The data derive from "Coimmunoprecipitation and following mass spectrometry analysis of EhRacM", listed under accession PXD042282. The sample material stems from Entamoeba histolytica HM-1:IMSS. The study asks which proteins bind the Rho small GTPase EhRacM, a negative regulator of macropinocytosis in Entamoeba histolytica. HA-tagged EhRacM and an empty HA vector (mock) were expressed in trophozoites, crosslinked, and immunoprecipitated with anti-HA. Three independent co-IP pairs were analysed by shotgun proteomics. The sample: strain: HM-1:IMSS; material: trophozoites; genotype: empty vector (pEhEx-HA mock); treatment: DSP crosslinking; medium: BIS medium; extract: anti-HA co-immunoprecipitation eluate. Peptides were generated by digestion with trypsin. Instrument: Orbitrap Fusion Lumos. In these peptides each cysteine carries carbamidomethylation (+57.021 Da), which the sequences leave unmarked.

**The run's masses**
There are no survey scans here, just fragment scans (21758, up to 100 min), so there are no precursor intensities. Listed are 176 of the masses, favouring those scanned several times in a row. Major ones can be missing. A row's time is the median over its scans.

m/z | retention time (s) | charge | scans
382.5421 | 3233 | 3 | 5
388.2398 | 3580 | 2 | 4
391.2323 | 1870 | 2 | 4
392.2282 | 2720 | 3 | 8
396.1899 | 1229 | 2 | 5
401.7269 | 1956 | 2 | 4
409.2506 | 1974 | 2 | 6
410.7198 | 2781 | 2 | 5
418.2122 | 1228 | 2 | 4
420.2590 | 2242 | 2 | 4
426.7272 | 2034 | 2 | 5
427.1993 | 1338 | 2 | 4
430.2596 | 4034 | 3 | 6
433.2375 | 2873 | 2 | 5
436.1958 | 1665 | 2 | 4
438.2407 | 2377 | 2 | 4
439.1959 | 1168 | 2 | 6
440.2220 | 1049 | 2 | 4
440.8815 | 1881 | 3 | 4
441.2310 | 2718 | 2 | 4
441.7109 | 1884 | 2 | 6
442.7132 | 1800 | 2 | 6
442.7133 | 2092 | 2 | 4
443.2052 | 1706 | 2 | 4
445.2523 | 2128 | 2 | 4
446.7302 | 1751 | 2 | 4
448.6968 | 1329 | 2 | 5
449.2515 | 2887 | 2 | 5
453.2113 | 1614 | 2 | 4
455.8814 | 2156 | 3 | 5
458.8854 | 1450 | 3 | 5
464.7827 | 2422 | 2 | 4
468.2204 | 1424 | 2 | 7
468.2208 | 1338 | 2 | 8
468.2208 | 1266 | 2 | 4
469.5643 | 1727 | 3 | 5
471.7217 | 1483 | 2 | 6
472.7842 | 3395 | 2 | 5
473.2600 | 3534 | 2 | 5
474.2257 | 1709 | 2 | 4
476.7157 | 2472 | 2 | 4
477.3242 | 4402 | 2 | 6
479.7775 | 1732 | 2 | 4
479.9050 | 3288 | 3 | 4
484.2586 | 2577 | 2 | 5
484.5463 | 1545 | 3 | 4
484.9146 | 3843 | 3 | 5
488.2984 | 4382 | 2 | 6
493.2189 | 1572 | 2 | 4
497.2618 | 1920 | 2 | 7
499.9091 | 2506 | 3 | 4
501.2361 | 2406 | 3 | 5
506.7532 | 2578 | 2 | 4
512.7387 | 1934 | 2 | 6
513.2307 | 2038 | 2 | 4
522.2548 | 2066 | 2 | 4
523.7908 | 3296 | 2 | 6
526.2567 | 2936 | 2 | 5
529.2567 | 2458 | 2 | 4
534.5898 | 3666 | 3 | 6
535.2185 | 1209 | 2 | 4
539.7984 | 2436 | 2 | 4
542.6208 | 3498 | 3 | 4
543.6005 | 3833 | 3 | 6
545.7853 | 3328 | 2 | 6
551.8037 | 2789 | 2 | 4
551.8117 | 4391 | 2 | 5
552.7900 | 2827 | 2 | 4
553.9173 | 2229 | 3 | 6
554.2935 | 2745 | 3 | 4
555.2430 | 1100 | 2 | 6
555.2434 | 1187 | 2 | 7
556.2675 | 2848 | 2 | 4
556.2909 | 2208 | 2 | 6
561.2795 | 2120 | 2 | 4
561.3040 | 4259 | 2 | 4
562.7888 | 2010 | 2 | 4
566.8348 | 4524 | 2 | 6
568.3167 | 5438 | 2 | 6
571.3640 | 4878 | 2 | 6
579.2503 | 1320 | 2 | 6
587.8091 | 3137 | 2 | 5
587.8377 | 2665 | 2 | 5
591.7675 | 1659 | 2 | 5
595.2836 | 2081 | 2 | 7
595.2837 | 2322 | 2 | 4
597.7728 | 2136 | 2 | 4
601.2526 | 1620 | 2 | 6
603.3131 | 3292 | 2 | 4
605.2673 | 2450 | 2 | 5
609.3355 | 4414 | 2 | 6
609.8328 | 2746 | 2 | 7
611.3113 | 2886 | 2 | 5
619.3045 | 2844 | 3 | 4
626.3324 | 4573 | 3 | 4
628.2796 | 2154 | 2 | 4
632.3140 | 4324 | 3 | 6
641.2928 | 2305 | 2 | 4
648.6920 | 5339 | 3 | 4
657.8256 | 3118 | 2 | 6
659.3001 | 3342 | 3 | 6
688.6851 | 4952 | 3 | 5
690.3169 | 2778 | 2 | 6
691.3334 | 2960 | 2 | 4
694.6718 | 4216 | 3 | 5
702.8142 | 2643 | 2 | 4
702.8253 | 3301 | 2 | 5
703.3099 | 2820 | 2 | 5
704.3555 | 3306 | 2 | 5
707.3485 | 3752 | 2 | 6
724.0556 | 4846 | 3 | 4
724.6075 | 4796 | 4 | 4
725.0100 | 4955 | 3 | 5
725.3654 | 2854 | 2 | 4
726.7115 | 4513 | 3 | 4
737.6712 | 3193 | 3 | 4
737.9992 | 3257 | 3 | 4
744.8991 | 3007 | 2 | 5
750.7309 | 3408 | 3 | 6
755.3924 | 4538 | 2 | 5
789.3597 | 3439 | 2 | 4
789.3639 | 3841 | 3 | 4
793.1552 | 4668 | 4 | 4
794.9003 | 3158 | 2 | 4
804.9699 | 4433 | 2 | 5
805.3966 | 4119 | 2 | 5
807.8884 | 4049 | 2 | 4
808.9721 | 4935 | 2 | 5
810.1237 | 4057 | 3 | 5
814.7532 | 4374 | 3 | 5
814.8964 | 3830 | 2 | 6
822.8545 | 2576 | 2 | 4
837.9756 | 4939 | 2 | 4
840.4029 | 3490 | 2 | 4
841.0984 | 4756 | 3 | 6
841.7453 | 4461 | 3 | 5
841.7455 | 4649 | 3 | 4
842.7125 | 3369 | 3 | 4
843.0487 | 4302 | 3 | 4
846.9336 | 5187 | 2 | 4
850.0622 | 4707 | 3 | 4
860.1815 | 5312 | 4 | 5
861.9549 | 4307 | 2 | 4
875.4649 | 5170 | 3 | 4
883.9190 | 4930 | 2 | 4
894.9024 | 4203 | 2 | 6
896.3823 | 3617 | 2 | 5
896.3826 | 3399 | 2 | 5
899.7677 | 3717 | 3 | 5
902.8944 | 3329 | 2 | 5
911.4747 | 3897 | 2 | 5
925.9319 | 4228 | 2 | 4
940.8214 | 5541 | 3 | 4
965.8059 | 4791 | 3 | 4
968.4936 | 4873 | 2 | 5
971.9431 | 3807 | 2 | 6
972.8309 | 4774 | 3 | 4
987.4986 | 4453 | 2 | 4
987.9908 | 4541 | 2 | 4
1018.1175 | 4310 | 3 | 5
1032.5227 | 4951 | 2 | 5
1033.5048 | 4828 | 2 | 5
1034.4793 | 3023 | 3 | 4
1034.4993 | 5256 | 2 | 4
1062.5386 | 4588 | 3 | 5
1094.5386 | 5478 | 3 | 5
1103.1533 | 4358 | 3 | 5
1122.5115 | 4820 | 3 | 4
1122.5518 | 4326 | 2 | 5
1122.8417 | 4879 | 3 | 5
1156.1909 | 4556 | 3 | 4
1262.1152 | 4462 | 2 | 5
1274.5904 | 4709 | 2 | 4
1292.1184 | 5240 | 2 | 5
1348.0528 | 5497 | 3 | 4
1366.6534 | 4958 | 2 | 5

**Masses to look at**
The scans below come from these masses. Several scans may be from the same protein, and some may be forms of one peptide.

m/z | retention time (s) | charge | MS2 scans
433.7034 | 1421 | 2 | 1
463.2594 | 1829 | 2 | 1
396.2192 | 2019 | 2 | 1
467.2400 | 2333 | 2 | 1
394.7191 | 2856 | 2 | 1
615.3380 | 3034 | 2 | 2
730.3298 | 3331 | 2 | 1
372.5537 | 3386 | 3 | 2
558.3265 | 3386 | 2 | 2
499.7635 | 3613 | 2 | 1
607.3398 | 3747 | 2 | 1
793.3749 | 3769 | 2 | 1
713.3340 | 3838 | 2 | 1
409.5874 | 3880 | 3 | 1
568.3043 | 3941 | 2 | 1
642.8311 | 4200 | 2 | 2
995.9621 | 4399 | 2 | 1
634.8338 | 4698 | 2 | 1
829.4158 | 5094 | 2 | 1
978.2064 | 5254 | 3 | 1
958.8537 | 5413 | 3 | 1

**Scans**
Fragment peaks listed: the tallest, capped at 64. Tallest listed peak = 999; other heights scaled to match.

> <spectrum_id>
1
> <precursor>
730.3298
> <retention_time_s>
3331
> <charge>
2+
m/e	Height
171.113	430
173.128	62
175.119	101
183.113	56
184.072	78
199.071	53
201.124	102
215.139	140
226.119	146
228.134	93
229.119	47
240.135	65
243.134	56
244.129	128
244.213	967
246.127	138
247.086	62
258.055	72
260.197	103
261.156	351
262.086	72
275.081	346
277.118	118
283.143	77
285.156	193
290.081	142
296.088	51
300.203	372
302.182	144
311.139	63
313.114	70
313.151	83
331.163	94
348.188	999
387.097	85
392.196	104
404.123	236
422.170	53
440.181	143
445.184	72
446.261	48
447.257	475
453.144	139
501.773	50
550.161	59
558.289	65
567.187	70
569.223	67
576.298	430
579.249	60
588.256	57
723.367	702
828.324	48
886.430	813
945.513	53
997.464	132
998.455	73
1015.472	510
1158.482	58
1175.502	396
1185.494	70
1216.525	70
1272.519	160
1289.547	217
ID: GLNCEYFEVSNK
Match confidence: 0.99
Identified fragments:
y3	348.188
y7	886.430
y6	723.367
y8	1015.472
y4	447.257
b2	171.113
y5	576.298
y9	1175.502
y2	261.156
NC internal	275.081
NCE internal	404.123
y10	1289.547
b3	285.156
y10-17	1272.519
EYF internal	440.181
CE internal	290.081
CEY internal	453.144
y8-18	997.464
y2-17	244.129
FE internal	277.118
EV-28 internal	201.124
y3-17	331.163
LN internal	228.134
YF-28 internal	283.143
y8-17	998.455
b4	445.184
CE-28 internal	262.086
NCEY internal	567.187
EYFE internal	569.223
y5-18	558.289
YF internal	311.139
NC-28 internal	247.086
y9-18^2+	579.249
y9-17	1158.482
y9^2+	588.256
EYF-18 internal	422.170
EV internal	229.119

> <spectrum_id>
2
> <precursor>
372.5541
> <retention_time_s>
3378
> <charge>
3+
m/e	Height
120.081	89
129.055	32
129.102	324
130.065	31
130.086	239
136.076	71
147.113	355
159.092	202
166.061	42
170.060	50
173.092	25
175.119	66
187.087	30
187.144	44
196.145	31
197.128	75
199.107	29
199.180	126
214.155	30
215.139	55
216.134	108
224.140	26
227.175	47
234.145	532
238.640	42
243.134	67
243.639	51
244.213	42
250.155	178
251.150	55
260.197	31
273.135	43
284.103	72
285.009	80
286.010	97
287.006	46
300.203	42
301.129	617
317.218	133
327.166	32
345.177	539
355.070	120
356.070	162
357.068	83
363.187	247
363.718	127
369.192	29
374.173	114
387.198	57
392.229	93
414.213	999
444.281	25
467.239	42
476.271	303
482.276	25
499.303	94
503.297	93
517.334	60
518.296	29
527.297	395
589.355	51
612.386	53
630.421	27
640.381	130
ID: YHLILIESK
Match confidence: 0.99
Identified fragments:
b3	414.213
b2	301.129
y3-18	345.177
y2	234.145
b4	527.297
y1	147.113
y1-18	129.102
y4	476.271
y3	363.187
y1-17	130.086
b5	640.381
LI-28 internal	199.180
y2-18	216.134
a4	499.303
imm Y	136.076
IE internal	243.134
HL internal	251.150
IE-28 internal	215.139
a5	612.386
y5	589.355
LI internal	227.175
a2	273.135
y4^2+	238.640
y3-18^2+	173.092

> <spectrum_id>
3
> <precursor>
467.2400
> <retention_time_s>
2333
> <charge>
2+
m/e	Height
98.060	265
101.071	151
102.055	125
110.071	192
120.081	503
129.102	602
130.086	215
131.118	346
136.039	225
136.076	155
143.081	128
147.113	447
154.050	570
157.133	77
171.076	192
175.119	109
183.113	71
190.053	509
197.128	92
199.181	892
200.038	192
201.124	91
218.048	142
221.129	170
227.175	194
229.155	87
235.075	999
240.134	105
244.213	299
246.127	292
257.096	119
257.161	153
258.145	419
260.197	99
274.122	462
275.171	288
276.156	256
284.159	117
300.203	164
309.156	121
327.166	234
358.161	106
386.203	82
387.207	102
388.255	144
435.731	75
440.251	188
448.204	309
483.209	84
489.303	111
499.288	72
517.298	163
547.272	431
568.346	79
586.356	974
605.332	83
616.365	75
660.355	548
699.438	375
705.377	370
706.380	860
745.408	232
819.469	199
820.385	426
ID: ICIVGDEK
Match confidence: 0.99
Identified fragments:
y1-18	129.102
y6	660.355
b2	274.122
y1	147.113
y5	547.272
y7	820.385
y2-18	258.145
y4	448.204
a2	246.127
y2	276.156
y1-17	130.086
imm E	102.055
b3	387.207
Another precursor seems to contribute: SM[+15.9949]IPTQLK, charge 2, m/z 467.26; its peaks: b2 235.075, y2 260.197, y3 388.255, y4 489.303, y5 586.356, y6 699.438

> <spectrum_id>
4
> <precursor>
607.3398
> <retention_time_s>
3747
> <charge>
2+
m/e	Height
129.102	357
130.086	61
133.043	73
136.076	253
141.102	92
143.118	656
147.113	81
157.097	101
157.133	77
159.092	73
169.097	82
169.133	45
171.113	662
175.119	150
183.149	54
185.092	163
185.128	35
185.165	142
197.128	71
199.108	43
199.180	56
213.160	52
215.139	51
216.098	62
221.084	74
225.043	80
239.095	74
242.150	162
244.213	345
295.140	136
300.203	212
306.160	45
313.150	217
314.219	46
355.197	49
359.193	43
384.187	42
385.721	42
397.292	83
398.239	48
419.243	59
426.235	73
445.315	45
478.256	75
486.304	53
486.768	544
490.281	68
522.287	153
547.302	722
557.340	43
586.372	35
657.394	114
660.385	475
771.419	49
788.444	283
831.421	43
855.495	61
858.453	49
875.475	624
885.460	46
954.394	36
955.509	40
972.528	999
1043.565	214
ID: GIAPSQIGAIMR
Match confidence: 0.99
Identified fragments:
y9	972.528
y5	547.302
b2	171.113
a2	143.118
y8	875.475
y9^2+	486.768
y6	660.385
y7	788.444
PSQ internal	313.150
y10	1043.565
PS internal	185.092
b3	242.150
y10^2+	522.287
y1	175.119
PSQ-18 internal	295.140
PS-28 internal	157.097
AP-28 internal	141.102
AP internal	169.097
IA-28 internal	157.133
y9-17^2+	478.256
b5	426.235
y4	490.281
SQ internal	216.098
y3	419.243
y8-17	858.453
y7-17	771.419
a5	398.239
y2	306.160
APSQ internal	384.187
y9-17	955.509
IA internal	185.128

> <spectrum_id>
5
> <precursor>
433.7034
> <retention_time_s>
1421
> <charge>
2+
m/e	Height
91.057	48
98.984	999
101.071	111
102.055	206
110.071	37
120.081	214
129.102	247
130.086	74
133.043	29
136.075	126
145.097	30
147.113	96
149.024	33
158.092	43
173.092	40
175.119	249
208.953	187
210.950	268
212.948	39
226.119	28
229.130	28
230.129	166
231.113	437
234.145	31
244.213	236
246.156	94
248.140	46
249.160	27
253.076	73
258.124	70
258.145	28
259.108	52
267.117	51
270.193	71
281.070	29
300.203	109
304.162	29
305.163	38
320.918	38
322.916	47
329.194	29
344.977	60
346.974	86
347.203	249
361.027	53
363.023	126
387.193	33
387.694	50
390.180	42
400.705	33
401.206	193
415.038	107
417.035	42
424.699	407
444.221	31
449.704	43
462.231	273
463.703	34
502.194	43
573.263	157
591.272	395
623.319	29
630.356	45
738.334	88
ID: QFEDTAR
Match confidence: 0.99
Identified fragments:
p-18^2+	424.699
y5	591.272
y4	462.231
y1	175.119
y3	347.203
imm F	120.081
imm E	102.055
y5-18	573.263
a1	101.071
y2	246.156
b2-18	258.124
b2-17	259.108
a2	248.140
y1-17	158.092
b4-18	502.194
y4-18	444.221
y3-18	329.194
y2-17	229.130

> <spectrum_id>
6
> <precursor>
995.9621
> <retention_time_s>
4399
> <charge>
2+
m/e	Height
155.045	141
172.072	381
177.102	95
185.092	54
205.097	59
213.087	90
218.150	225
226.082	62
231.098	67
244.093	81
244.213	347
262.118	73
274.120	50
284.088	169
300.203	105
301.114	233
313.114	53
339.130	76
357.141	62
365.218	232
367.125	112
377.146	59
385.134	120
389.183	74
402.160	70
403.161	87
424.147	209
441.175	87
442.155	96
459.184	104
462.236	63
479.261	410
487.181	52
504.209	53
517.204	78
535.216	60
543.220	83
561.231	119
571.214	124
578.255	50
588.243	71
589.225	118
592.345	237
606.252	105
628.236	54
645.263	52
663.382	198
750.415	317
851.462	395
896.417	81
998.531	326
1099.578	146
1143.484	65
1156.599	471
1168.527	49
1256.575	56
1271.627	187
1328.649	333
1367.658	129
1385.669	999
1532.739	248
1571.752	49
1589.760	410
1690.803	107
ID: GNETGFGGDGTFTSALNFAK
Match confidence: 0.99
Identified fragments:
y14	1385.669
y11	1156.599
y4	479.261
y16	1589.760
y8	851.462
b2	172.072
y13	1328.649
y9	998.531
y7	750.415
y15	1532.739
y5	592.345
b3	301.114
y3	365.218
y2	218.150
y6	663.382
y12	1271.627
b3-17	284.088
y10	1099.578
b2-17	155.045
y14-18	1367.658
b4-17	385.134
b6-17	589.225
y17	1690.803
b6	606.252
b5	459.184
b5-17	442.155
GF-28 internal	177.102
ET-18 internal	213.087
b5-18	441.175
NE internal	244.093
NF internal	262.118
b6-18	588.243
b4	402.160
ET internal	231.098
y4-17	462.236
NE-18 internal	226.082
GF internal	205.097
FGGD internal	377.146
b7-18	645.263
a6	578.255
y16-18	1571.752

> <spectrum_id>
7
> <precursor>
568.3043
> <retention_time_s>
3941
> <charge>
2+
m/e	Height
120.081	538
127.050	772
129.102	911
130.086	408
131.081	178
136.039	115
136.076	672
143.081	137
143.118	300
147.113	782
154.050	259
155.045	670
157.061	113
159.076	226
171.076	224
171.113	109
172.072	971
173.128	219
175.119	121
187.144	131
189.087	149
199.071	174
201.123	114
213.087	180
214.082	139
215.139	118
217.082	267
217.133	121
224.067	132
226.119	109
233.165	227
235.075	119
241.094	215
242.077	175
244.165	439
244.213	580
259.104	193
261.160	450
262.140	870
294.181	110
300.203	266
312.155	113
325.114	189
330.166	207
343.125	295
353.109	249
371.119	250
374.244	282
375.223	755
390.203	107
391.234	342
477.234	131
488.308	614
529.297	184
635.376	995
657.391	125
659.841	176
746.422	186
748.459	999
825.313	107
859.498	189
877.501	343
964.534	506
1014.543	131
ID: GNSELFLLDK
Match confidence: 0.99
Identified fragments:
y6	748.459
y5	635.376
b2	172.072
y1-18	129.102
y2	262.140
y1	147.113
y3	375.223
b2-17	155.045
y4	488.308
imm F	120.081
y8	964.534
LF internal	261.160
y1-17	130.086
y7	877.501
LFL internal	374.244
SE internal	217.082
b4-17	371.119
LF-28 internal	233.165
b3-18	241.094
SEL internal	330.166
b3	259.104
y7-18	859.498
b3-17	242.077
SE-18 internal	199.071
SE-28 internal	189.087
SELF internal	477.234
SEL-18 internal	312.155
ELF internal	390.203

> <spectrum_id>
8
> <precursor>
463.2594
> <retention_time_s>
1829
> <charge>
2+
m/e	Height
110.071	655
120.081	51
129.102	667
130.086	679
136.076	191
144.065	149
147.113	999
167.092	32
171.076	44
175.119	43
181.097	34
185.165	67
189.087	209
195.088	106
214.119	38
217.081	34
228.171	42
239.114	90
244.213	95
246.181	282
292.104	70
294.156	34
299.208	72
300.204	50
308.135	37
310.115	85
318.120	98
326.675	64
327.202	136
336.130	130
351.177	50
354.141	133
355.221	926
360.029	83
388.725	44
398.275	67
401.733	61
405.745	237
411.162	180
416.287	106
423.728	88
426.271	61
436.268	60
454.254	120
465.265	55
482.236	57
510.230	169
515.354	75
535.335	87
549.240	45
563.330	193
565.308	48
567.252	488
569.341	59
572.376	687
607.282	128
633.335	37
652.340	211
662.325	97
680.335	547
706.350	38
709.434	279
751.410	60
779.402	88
ID: DTHGVGLVK
Match confidence: 0.99
Identified fragments:
y1	147.113
y7^2+	355.221
y6	572.376
y1-17	130.086
y1-18	129.102
imm H	110.071
b7	680.335
b6	567.252
y2	246.181
y7	709.434
y8^2+	405.745
a7	652.340
a2	189.087
b4	411.162
b5	510.230
GVGL internal	327.202
b3	354.141
b3-18	336.130
p-18^2+	454.254
y4	416.287
HG internal	195.088
b7-18	662.325
TH internal	239.114
b8	779.402
y5	515.354
y4-18	398.275
a8	751.410
a5	482.236
HGVG internal	351.177
b6-18	549.240
y2-18	228.171
GVG internal	214.119
b2	217.081
HGV internal	294.156
HG-28 internal	167.092

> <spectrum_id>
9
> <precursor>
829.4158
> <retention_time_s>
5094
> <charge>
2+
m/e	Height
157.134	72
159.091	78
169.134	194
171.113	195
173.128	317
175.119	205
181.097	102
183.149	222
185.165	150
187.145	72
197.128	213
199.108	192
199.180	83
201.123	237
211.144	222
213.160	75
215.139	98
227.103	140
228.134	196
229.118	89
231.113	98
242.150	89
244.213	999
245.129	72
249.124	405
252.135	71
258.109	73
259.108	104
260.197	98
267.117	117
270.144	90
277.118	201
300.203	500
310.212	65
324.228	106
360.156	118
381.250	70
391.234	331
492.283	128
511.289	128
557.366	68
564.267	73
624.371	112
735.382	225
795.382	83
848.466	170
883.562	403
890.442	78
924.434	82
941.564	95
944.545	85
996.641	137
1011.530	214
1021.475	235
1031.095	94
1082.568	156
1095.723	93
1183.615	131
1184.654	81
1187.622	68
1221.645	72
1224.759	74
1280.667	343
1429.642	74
ID: EFTPTAYLGWTPFK
Match confidence: 0.99
Identified fragments:
a2	249.124
y11	1280.667
y3	391.234
y6	735.382
y8	1011.530
b2	277.118
y7	848.466
y9	1082.568
y10	1183.615
y4	492.283
b3-18	360.156
b2-18	259.108
PTA internal	270.144
imm W	159.091
PTA-18 internal	252.135
Another precursor seems to contribute: VATYEVIPSAAALILK, charge 2, m/z 829.99; its peaks: b2 171.113, y2 260.197, b5 564.267, y9 883.562, y10 996.641, y12 1224.759

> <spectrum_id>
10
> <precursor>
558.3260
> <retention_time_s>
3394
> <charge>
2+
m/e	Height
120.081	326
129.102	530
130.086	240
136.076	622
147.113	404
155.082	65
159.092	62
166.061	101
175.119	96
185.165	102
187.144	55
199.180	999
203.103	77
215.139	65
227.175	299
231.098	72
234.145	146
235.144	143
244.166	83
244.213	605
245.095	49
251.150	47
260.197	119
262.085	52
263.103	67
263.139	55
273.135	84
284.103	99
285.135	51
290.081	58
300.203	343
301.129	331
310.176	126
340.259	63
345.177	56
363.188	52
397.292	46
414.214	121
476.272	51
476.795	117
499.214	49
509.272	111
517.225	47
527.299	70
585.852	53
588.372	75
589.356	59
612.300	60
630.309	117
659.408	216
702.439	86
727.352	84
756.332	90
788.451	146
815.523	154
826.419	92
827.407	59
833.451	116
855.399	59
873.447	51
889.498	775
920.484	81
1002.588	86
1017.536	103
The same neutral mass as scan 2, at another charge and at about the same time. The peaks in common include that scan's b2, b3, b4, y1, y2, y3, y4 and y5.
ID: YHLILIESK
Match confidence: 0.99
Identified fragments:
imm Y	136.076
y1-18	129.102
y1	147.113
b2	301.129
y1-17	130.086
y7	815.523
y2	234.145
b3	414.214
y8^2+	476.795
y6	702.439
a2	273.135
b4	527.299
LIL internal	340.259
y5	589.356
y3-18	345.177
y3	363.188
y4	476.272
Another precursor seems to contribute: IITEATNILK, charge 2, m/z 558.34; its peaks: b2 227.175, y2 260.197, y5 588.372, y6 659.408, y7 788.451, y8 889.498, y9 1002.588

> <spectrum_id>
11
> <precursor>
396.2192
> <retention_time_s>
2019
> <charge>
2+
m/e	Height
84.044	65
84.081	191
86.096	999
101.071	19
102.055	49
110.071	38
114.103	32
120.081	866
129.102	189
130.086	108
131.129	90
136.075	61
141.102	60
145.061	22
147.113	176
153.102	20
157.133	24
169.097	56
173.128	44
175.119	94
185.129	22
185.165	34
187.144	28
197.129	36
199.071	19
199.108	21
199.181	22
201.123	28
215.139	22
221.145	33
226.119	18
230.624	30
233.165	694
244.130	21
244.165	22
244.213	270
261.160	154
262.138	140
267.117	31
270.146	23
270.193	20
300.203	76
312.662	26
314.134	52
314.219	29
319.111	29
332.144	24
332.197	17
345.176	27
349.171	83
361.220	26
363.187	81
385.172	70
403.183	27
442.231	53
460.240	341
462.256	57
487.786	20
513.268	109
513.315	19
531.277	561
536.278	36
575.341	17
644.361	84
ID: FIAPTDK
Match confidence: 0.99
Identified fragments:
imm L/I	86.096
imm F	120.081
a2	233.165
y5	531.277
y4	460.240
imm K-17	84.081
y1-18	129.102
y1	147.113
b2	261.160
y2	262.138
y5-18	513.268
y1-17	130.086
y6	644.361
y3	363.187
APTD internal	385.172
AP-28 internal	141.102
AP internal	169.097
y4-18	442.231
PTD internal	314.134
y4^2+	230.624
y3-18	345.176
IA-28 internal	157.133
APT internal	270.146
IA internal	185.129
PT internal	199.108
y2-18	244.130
b3	332.197

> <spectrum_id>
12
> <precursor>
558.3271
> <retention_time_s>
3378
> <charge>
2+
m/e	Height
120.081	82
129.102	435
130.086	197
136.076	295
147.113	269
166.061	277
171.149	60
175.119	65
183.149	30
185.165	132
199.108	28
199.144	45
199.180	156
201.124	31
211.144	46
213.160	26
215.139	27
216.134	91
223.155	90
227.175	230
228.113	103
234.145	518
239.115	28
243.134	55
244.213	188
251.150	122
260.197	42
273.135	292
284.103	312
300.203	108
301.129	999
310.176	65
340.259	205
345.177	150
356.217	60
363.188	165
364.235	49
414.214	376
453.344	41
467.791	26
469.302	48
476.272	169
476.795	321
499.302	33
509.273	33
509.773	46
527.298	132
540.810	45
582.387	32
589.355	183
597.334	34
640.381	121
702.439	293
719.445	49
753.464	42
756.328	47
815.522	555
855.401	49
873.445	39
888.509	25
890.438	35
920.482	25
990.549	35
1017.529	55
Same neutral mass as scan 2, in a different charge state and at about the same time. The peaks in common include that scan's b3, b4, b5, y1, y2, y3, y4 and y5.
ID: YHLILIESK
Match confidence: 0.99
Identified fragments:
b2	301.129
y7	815.522
y2	234.145
y1-18	129.102
b3	414.214
y8^2+	476.795
imm Y	136.076
y6	702.439
a2	273.135
y1	147.113
LI internal	227.175
LIL internal	340.259
y1-17	130.086
y5	589.355
y4	476.272
y3	363.188
LI-28 internal	199.180
y3-18	345.177
b4	527.298
HL internal	251.150
b5	640.381
y2-18	216.134
HL-28 internal	223.155
LIE internal	356.217
IE internal	243.134
HLI internal	364.235
ILIE internal	469.302
b6	753.464
LILI internal	453.344
a4	499.302
IE-28 internal	215.139
y8-18^2+	467.791

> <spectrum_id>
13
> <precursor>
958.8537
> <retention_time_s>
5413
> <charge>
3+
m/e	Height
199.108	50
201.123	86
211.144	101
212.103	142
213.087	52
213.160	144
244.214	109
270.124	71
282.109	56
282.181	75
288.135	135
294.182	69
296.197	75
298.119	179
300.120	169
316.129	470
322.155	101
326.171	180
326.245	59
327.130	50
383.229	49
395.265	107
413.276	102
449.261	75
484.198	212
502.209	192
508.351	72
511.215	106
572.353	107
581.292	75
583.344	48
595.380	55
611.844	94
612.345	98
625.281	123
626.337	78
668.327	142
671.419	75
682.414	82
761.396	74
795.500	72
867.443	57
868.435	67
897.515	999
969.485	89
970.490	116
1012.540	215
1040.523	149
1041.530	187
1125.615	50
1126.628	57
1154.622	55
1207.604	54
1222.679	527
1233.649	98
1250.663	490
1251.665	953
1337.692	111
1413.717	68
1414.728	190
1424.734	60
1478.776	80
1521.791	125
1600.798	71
ID: VLLSISSLLTDPNPSDPLDPEVANVLR
Match confidence: 0.90
Identified fragments:
y8	897.515
y11	1222.679
y9	1012.540
DPL internal	326.171
PSD internal	300.120
b2	213.160
y14	1521.791
PSDPLD internal	625.281
y12	1337.692
y5	572.353
b4-18	395.265
PNPSD internal	511.215
b4	413.276
y11^2+ isotope	612.345
y11^2+	611.844
b7-18	682.414
y8^2+	449.261
y6	671.419
y14^2+	761.396
b5-18	508.351
b8-18	795.500
y13	1424.734
b3	326.245
y10 isotope	1126.628
PSD-18 internal	282.109
b6-18	595.380
y10	1125.615
DPN internal	327.130
Another precursor seems to contribute: EWWYPLATSISGTEFK, charge 2, m/z 957.97; its peaks: y2 294.182, b2 316.129, b3 502.209, y5 581.292, y6 668.327, y8 868.435, y9 969.485, y10 1040.523, y12 1250.663, y13 1413.717

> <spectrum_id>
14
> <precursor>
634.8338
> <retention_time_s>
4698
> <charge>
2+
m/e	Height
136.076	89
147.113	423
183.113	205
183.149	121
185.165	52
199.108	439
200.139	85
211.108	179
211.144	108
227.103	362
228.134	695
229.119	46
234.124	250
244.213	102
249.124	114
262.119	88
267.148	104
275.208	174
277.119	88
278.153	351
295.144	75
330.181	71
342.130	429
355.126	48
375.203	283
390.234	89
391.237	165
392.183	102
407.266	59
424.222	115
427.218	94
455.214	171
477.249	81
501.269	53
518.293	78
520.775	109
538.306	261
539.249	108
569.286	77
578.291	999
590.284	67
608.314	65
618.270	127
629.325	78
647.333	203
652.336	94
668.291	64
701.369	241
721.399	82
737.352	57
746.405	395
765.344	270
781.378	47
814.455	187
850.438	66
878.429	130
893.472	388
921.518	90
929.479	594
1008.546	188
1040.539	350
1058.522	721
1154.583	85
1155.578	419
ID: IPEDLYFLMK
Match confidence: 0.99
Identified fragments:
y9^2+	578.291
y8	1058.522
y7	929.479
PE-28 internal	199.108
PED internal	342.130
y1	147.113
y9	1155.578
PE internal	227.103
y2	278.153
PEDLYF internal	765.344
y4	538.306
y5	701.369
y6	814.455
b4	455.214
y3	391.237
b7	878.429
a2	183.149
LYF internal	424.222
DLYF internal	539.249
b2	211.144
DLY internal	392.183
a4	427.218
imm Y	136.076
y9-18^2+	569.286
a7	850.438
DL internal	229.119

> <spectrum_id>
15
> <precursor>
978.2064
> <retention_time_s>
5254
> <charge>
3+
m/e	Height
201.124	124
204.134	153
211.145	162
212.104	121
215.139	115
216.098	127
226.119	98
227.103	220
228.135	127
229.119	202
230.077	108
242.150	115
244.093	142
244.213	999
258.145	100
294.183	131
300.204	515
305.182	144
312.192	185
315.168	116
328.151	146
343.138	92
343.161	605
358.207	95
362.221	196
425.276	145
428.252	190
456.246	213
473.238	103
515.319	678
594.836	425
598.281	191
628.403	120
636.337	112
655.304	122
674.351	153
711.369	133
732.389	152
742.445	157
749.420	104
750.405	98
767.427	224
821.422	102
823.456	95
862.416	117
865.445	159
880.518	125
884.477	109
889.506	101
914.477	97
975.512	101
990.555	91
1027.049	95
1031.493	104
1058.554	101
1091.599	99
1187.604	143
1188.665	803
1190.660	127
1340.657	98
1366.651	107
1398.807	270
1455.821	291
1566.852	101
ID: IDNLPTILPETAAQGPLPTTFNLPLTGK
Match confidence: 0.99
Identified fragments:
y11	1188.665
y5	515.319
b3	343.161
y11^2+	594.836
y14	1455.821
y13	1398.807
b7	767.427
PE internal	227.103
b4	456.246
b2	229.119
PETAAQ internal	598.281
a4	428.252
LPT internal	312.192
LP internal	211.145
y7	742.445
PTTFNL internal	674.351
y2	204.134
PET internal	328.151
LPTI internal	425.276
y3	305.182
LPT-18 internal	294.183
y23^2+	1190.660
NL internal	228.135
b8	880.518
a2	201.124
y6	628.403
a3	315.168
TI internal	215.139
b6-18	636.337
DN internal	230.077
b7-18	749.420
y8	889.506
y15-17	1566.852
y10	1091.599
b7-17	750.405
y20^2+	1027.049
y9	990.555

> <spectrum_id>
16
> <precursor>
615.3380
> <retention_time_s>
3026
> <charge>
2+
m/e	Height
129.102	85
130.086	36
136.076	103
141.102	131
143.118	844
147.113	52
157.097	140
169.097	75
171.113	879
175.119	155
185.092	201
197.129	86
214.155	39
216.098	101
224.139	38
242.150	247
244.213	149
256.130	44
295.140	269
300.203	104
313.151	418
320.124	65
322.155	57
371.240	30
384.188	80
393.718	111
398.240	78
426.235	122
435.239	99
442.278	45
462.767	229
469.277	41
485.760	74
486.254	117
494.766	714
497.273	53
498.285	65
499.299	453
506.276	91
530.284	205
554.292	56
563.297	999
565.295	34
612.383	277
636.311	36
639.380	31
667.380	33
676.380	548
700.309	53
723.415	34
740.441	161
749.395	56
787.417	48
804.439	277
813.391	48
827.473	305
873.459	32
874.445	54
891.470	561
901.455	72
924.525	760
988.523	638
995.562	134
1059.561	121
Against scan 4, this peptide measures about 16.00 Da heavier. Recurring here: scan 4's b2, b3, b5 and y1. Shifted by that mass: that scan's y2 to 322.155, y3 to 435.239, y4 to 506.276, y5 to 563.297, y6 to 676.380.
ID: GIAPSQIGAIM[+15.9949]R
Match confidence: 0.99
Identified fragments:
y5	563.297
b2	171.113
a2	143.118
y9-64	924.525
y9^2+	494.766
y9	988.523
y8	891.470
y6	676.380
y5-64	499.299
PSQ internal	313.151
y8-64	827.473
y6-64	612.383
y7	804.439
PSQ-18 internal	295.140
b3	242.150
y9-64^2+	462.767
y10^2+	530.284
PS internal	185.092
y7-64	740.441
y1	175.119
PS-28 internal	157.097
y10-64	995.562
AP-28 internal	141.102
b5	426.235
y10	1059.561
y9-17^2+	486.254
SQ internal	216.098
y3	435.239
y4	506.276
APSQ internal	384.188
a5	398.240
AP internal	169.097
y9-18^2+	485.760
y10-64^2+	498.285
y2	322.155
b6	554.292
y8-17	874.445
y7-17	787.417
y4-64	442.278
APS internal	256.130
a3	214.155
b3-18	224.139
b7	667.380
y8-18	873.459
a7	639.380
y3-64	371.240

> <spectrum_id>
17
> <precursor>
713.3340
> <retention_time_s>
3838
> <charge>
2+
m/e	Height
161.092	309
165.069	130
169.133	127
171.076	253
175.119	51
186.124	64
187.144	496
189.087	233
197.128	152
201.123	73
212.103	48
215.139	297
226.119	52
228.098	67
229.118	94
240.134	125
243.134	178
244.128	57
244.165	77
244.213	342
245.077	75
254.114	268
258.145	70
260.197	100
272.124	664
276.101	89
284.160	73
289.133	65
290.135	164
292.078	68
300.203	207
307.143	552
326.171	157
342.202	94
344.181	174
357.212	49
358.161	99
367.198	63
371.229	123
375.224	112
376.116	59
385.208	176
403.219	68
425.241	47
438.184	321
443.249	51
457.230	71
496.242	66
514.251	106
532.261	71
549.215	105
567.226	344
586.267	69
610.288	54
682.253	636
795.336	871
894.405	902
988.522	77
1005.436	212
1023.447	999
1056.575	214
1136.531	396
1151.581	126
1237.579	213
ID: TSTLEVIDEMCK
Match confidence: 0.99
Identified fragments:
y8	1023.447
y7	894.405
y6	795.336
b3-18	272.124
y5	682.253
y2	307.143
TL-28 internal	187.144
y9	1136.531
y4	567.226
y3	438.184
a2	161.092
TL internal	215.139
b2-18	171.076
b2	189.087
y10	1237.579
y8-18	1005.436
LE internal	243.134
b4-18	385.208
TLE internal	344.181
b3	290.135
TLE-18 internal	326.171
TL-18 internal	197.128
a4	375.224
b5-18	514.251
y4-18	549.215
IDE internal	358.161
LEV internal	342.202
EV internal	229.118
DE internal	245.077
EV-28 internal	201.123
EVID internal	457.230
b5	532.261
b4	403.219
MC internal	292.078
y2-18	289.133
DEM internal	376.116
y10-18^2+	610.288
TLEV internal	443.249

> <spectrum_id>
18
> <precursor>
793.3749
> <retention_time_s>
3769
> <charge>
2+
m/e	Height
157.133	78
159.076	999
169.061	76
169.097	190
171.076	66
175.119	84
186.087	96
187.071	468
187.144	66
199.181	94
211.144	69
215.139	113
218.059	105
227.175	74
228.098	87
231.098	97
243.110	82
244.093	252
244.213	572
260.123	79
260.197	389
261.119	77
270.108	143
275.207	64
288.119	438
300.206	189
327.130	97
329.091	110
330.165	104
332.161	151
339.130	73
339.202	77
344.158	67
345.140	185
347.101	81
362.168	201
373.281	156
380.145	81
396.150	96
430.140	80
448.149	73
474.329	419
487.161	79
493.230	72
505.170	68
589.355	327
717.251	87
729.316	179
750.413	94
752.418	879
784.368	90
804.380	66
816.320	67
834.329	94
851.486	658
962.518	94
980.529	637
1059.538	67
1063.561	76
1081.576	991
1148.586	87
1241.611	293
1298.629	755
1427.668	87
ID: TGEGCTEVYDTLLK
Match confidence: 0.99
Identified fragments:
b2	159.076
y9	1081.576
y6	752.418
y11	1298.629
y7	851.486
y8	980.529
GE internal	187.071
b3	288.119
y4	474.329
y2	260.197
y5	589.355
y10	1241.611
GEG internal	244.093
b4	345.140
y3	373.281
b3-18	270.108
TL internal	215.139
EGC-18 internal	329.091
GC internal	218.059
TEV internal	330.165
b4-18	327.130
TE internal	231.098
b8	834.329
LL-28 internal	199.181
y8-18	962.518
p-18^2+	784.368
y12	1427.668
b7-18	717.251
YDT internal	380.145
EGC internal	347.101
b5-18	487.161
a3	260.123
GE-18 internal	169.061
y9-18	1063.561
LL internal	227.175
EGCT internal	448.149
TEVY internal	493.230
b5	505.170
b8-18	816.320
TL-28 internal	187.144

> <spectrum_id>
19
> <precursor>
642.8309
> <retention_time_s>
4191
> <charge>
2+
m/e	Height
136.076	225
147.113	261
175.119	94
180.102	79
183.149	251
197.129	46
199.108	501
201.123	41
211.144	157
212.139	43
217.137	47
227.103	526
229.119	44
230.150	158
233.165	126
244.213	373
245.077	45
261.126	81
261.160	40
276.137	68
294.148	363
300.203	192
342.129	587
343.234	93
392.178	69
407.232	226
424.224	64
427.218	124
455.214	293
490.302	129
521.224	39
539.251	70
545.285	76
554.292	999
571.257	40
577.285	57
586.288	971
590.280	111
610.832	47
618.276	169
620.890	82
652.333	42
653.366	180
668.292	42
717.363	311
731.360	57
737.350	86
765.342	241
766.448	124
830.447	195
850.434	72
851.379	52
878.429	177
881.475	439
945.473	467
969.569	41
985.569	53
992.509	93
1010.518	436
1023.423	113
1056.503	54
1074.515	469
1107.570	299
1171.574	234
Against scan 14, this peptide measures about 15.99 Da heavier. Shared peaks include that scan's b2, b4, b7 and y1. Moved by the same mass: scan 14's y2 to 294.148, y3 to 407.232, y5 to 717.363, y6 to 830.447, y7 to 945.473.
ID: IPEDLYFLM[+15.9949]K
Match confidence: 0.99
Identified fragments:
y9-64^2+	554.292
y9^2+	586.288
PED internal	342.129
PE internal	227.103
PE-28 internal	199.108
y8	1074.515
y7	945.473
y7-64	881.475
y8-64	1010.518
y2	294.148
y5	717.363
y9-64	1107.570
b4	455.214
y1	147.113
a2	183.149
PEDLYF internal	765.342
y9	1171.574
y3	407.232
imm Y	136.076
y6	830.447
y5-64	653.366
b7	878.429
PEDLY internal	618.276
y2-64	230.150
b2	211.144
y4-64	490.302
FL-28 internal	233.165
y6-64	766.448
a4	427.218
y3-64	343.234
LM[+15.9949] internal	261.126
a7	850.434
DLYF internal	539.251
DLY internal	392.178
y2-18	276.137
LYF internal	424.224
y9-18^2+	577.285
b6	731.360
y8-18	1056.503
p-64^2+	610.832
ED internal	245.077
DL internal	229.119
DL-28 internal	201.123
YFLM[+15.9949] internal	571.257
FL internal	261.160
EDLY internal	521.224

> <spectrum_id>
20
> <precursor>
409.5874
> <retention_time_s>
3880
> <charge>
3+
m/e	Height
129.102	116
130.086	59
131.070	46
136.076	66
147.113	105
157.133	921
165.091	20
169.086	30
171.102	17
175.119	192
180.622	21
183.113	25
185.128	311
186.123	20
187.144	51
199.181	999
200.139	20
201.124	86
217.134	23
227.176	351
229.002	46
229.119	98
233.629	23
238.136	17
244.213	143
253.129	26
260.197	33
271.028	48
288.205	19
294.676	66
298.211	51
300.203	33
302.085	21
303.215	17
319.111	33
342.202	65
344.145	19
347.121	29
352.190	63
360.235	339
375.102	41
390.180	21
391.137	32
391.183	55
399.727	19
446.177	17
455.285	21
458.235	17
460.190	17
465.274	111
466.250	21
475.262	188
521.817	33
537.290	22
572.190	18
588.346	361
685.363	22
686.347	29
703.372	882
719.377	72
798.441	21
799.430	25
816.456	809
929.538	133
ID: ALIIIDLDGKR
Match confidence: 0.99
Identified fragments:
LI-28 internal	199.181
a2	157.133
y6	703.372
y7	816.456
y5	588.346
LI internal	227.176
y3	360.235
b2	185.128
y1	175.119
y4	475.262
y8	929.538
y8^2+	465.274
ID internal	229.119
ID-28 internal	201.124
y5^2+	294.676
IID internal	342.202
y6^2+	352.190
b3	298.211
y9^2+	521.817
y6-17	686.347
y7-17	799.430
y6-18	685.363
IIID internal	455.285
y7-18	798.441
y3^2+	180.622
GK internal	186.123
y7-18^2+	399.727
DLD internal	344.145
y4^2+	238.136
y2	303.215
y4-17	458.235

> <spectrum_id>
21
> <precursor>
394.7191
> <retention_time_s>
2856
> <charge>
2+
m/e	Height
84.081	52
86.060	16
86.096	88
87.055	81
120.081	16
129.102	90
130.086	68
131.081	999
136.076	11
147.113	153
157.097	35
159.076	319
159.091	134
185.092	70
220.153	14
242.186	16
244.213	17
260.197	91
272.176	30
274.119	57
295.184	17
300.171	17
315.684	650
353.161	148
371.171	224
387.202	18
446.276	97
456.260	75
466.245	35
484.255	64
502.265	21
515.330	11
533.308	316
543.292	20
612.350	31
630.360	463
ID: SAPSWLK
Match confidence: 0.99
Identified fragments:
a2	131.081
y5^2+	315.684
y5	630.360
b2	159.076
y4	533.308
PSW internal	371.171
y1	147.113
PSW-18 internal	353.161
imm W	159.091
y3	446.276
y2	260.197
y1-18	129.102
imm L/I	86.096
PS internal	185.092
y1-17	130.086
PSWL internal	484.255
SW internal	274.119
imm K-17	84.081
PS-28 internal	157.097
y5-18	612.350
WL-28 internal	272.176
SWL internal	387.202
WL internal	300.171
y2-18	242.186

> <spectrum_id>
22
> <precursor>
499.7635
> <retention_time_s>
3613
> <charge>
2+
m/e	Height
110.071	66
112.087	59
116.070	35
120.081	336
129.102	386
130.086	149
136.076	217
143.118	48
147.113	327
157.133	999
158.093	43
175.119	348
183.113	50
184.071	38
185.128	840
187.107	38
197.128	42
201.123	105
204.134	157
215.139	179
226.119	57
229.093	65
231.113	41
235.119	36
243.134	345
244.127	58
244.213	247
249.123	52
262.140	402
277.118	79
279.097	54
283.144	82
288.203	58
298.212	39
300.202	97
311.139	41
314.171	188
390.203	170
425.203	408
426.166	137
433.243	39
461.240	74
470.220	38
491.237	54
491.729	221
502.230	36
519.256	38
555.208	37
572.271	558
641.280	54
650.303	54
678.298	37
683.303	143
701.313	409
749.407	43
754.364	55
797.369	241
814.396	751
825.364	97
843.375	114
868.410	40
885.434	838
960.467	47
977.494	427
ID: IALEFYDK
Match confidence: 0.99
Identified fragments:
a2	157.133
b2	185.128
y7	885.434
y6	814.396
y4	572.271
y5	701.313
y3	425.203
y2	262.140
y1-18	129.102
LE internal	243.134
imm F	120.081
y1	147.113
y6-17	797.369
imm Y	136.076
ALE internal	314.171
LE-28 internal	215.139
LEF internal	390.203
y1-17	130.086
y5-18	683.303
FYD internal	426.166
FY-28 internal	283.144
EF internal	277.118
ALEF internal	461.240
y2-18	244.127
YD internal	279.097
EF-28 internal	249.123
FY internal	311.139
y7-17	868.410
b3	298.212
EFYD internal	555.208

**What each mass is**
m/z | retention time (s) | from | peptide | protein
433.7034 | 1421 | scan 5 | QFEDTAR | Ubiquitin-conjugating enzyme family protein (C4M5T2)
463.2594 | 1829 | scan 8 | DTHGVGLVK | 40S ribosomal protein S13, putative (A0A175JJM9)
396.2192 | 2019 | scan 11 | FIAPTDK | Rab family GTPase (A0A8U0WPH7)
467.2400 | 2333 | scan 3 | ICIVGDEK | Rab family GTPase (A0A8U0WPH7)
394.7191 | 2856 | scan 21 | SAPSWLK | 40S ribosomal protein S13, putative (A0A175JJM9)
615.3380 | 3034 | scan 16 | GIAPSQIGAIM[+15.9949]R | 40S ribosomal protein S13, putative (A0A175JJM9)
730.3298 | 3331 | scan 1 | GLNCEYFEVSNK | Rab family GTPase (A0A8U0WPH7)
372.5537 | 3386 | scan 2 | YHLILIESK | 40S ribosomal protein S13, putative (A0A175JJM9)
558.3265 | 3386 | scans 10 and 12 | YHLILIESK | 40S ribosomal protein S13, putative (A0A175JJM9)
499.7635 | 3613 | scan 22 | IALEFYDK | AP complex mu/sigma subunit domain-containing protein (C4M5L6)
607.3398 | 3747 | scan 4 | GIAPSQIGAIMR | 40S ribosomal protein S13, putative (A0A175JJM9)
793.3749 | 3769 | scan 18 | TGEGCTEVYDTLLK | Rab family GTPase (A0A8U0WPH7)
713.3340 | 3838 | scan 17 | TSTLEVIDEMCK | 40S ribosomal protein S13, putative (A0A175JJM9)
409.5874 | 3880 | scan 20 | ALIIIDLDGKR | AP complex mu/sigma subunit domain-containing protein (C4M5L6)
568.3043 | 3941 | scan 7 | GNSELFLLDK | AP complex mu/sigma subunit domain-containing protein (C4M5L6)
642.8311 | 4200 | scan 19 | IPEDLYFLM[+15.9949]K | 40S ribosomal protein S13, putative (A0A175JJM9)
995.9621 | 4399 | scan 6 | GNETGFGGDGTFTSALNFAK | AP complex mu/sigma subunit domain-containing protein (C4M5L6)
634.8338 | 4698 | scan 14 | IPEDLYFLMK | 40S ribosomal protein S13, putative (A0A175JJM9)
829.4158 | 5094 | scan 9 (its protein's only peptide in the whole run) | EFTPTAYLGWTPFK | Uncharacterized protein (C4M8R2) (rests on one peptide)
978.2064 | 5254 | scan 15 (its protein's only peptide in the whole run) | IDNLPTILPETAAQGPLPTTFNLPLTGK | Uncharacterized protein (C4M5A6) (rests on one peptide)
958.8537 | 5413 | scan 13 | VLLSISSLLTDPNPSDPLDPEVANVLR | Ubiquitin-conjugating enzyme family protein (C4M5T2)

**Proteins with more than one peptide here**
- Scans 1, 3, 11 and 18: 4 peptides of Rab family GTPase (EHI_118920, A0A8U0WPH7). These scans cover residues 9-16, 135-160 and 166-172 of its 196 residues.
- Scans 2, 4, 8, 10, 12, 14, 16, 17, 19 and 21: 6 peptides of 40S ribosomal protein S13, putative (EHI_035460, A0A175JJM9). These scans cover residues 21-39, 44-64, 84-93 and 113-121 of its 151 residues.
- Scans 5 and 13: 2 peptides of Ubiquitin-conjugating enzyme family protein (EHI_070750, C4M5T2). These scans cover residues 102-128 and 133-139 of its 148 residues.
- Scans 6, 7, 20 and 22: 4 peptides of AP complex mu/sigma subunit domain-containing protein (EHI_122850, C4M5L6). These scans cover residues 16-26, 58-67, 116-123 and 156-175 of its 185 residues.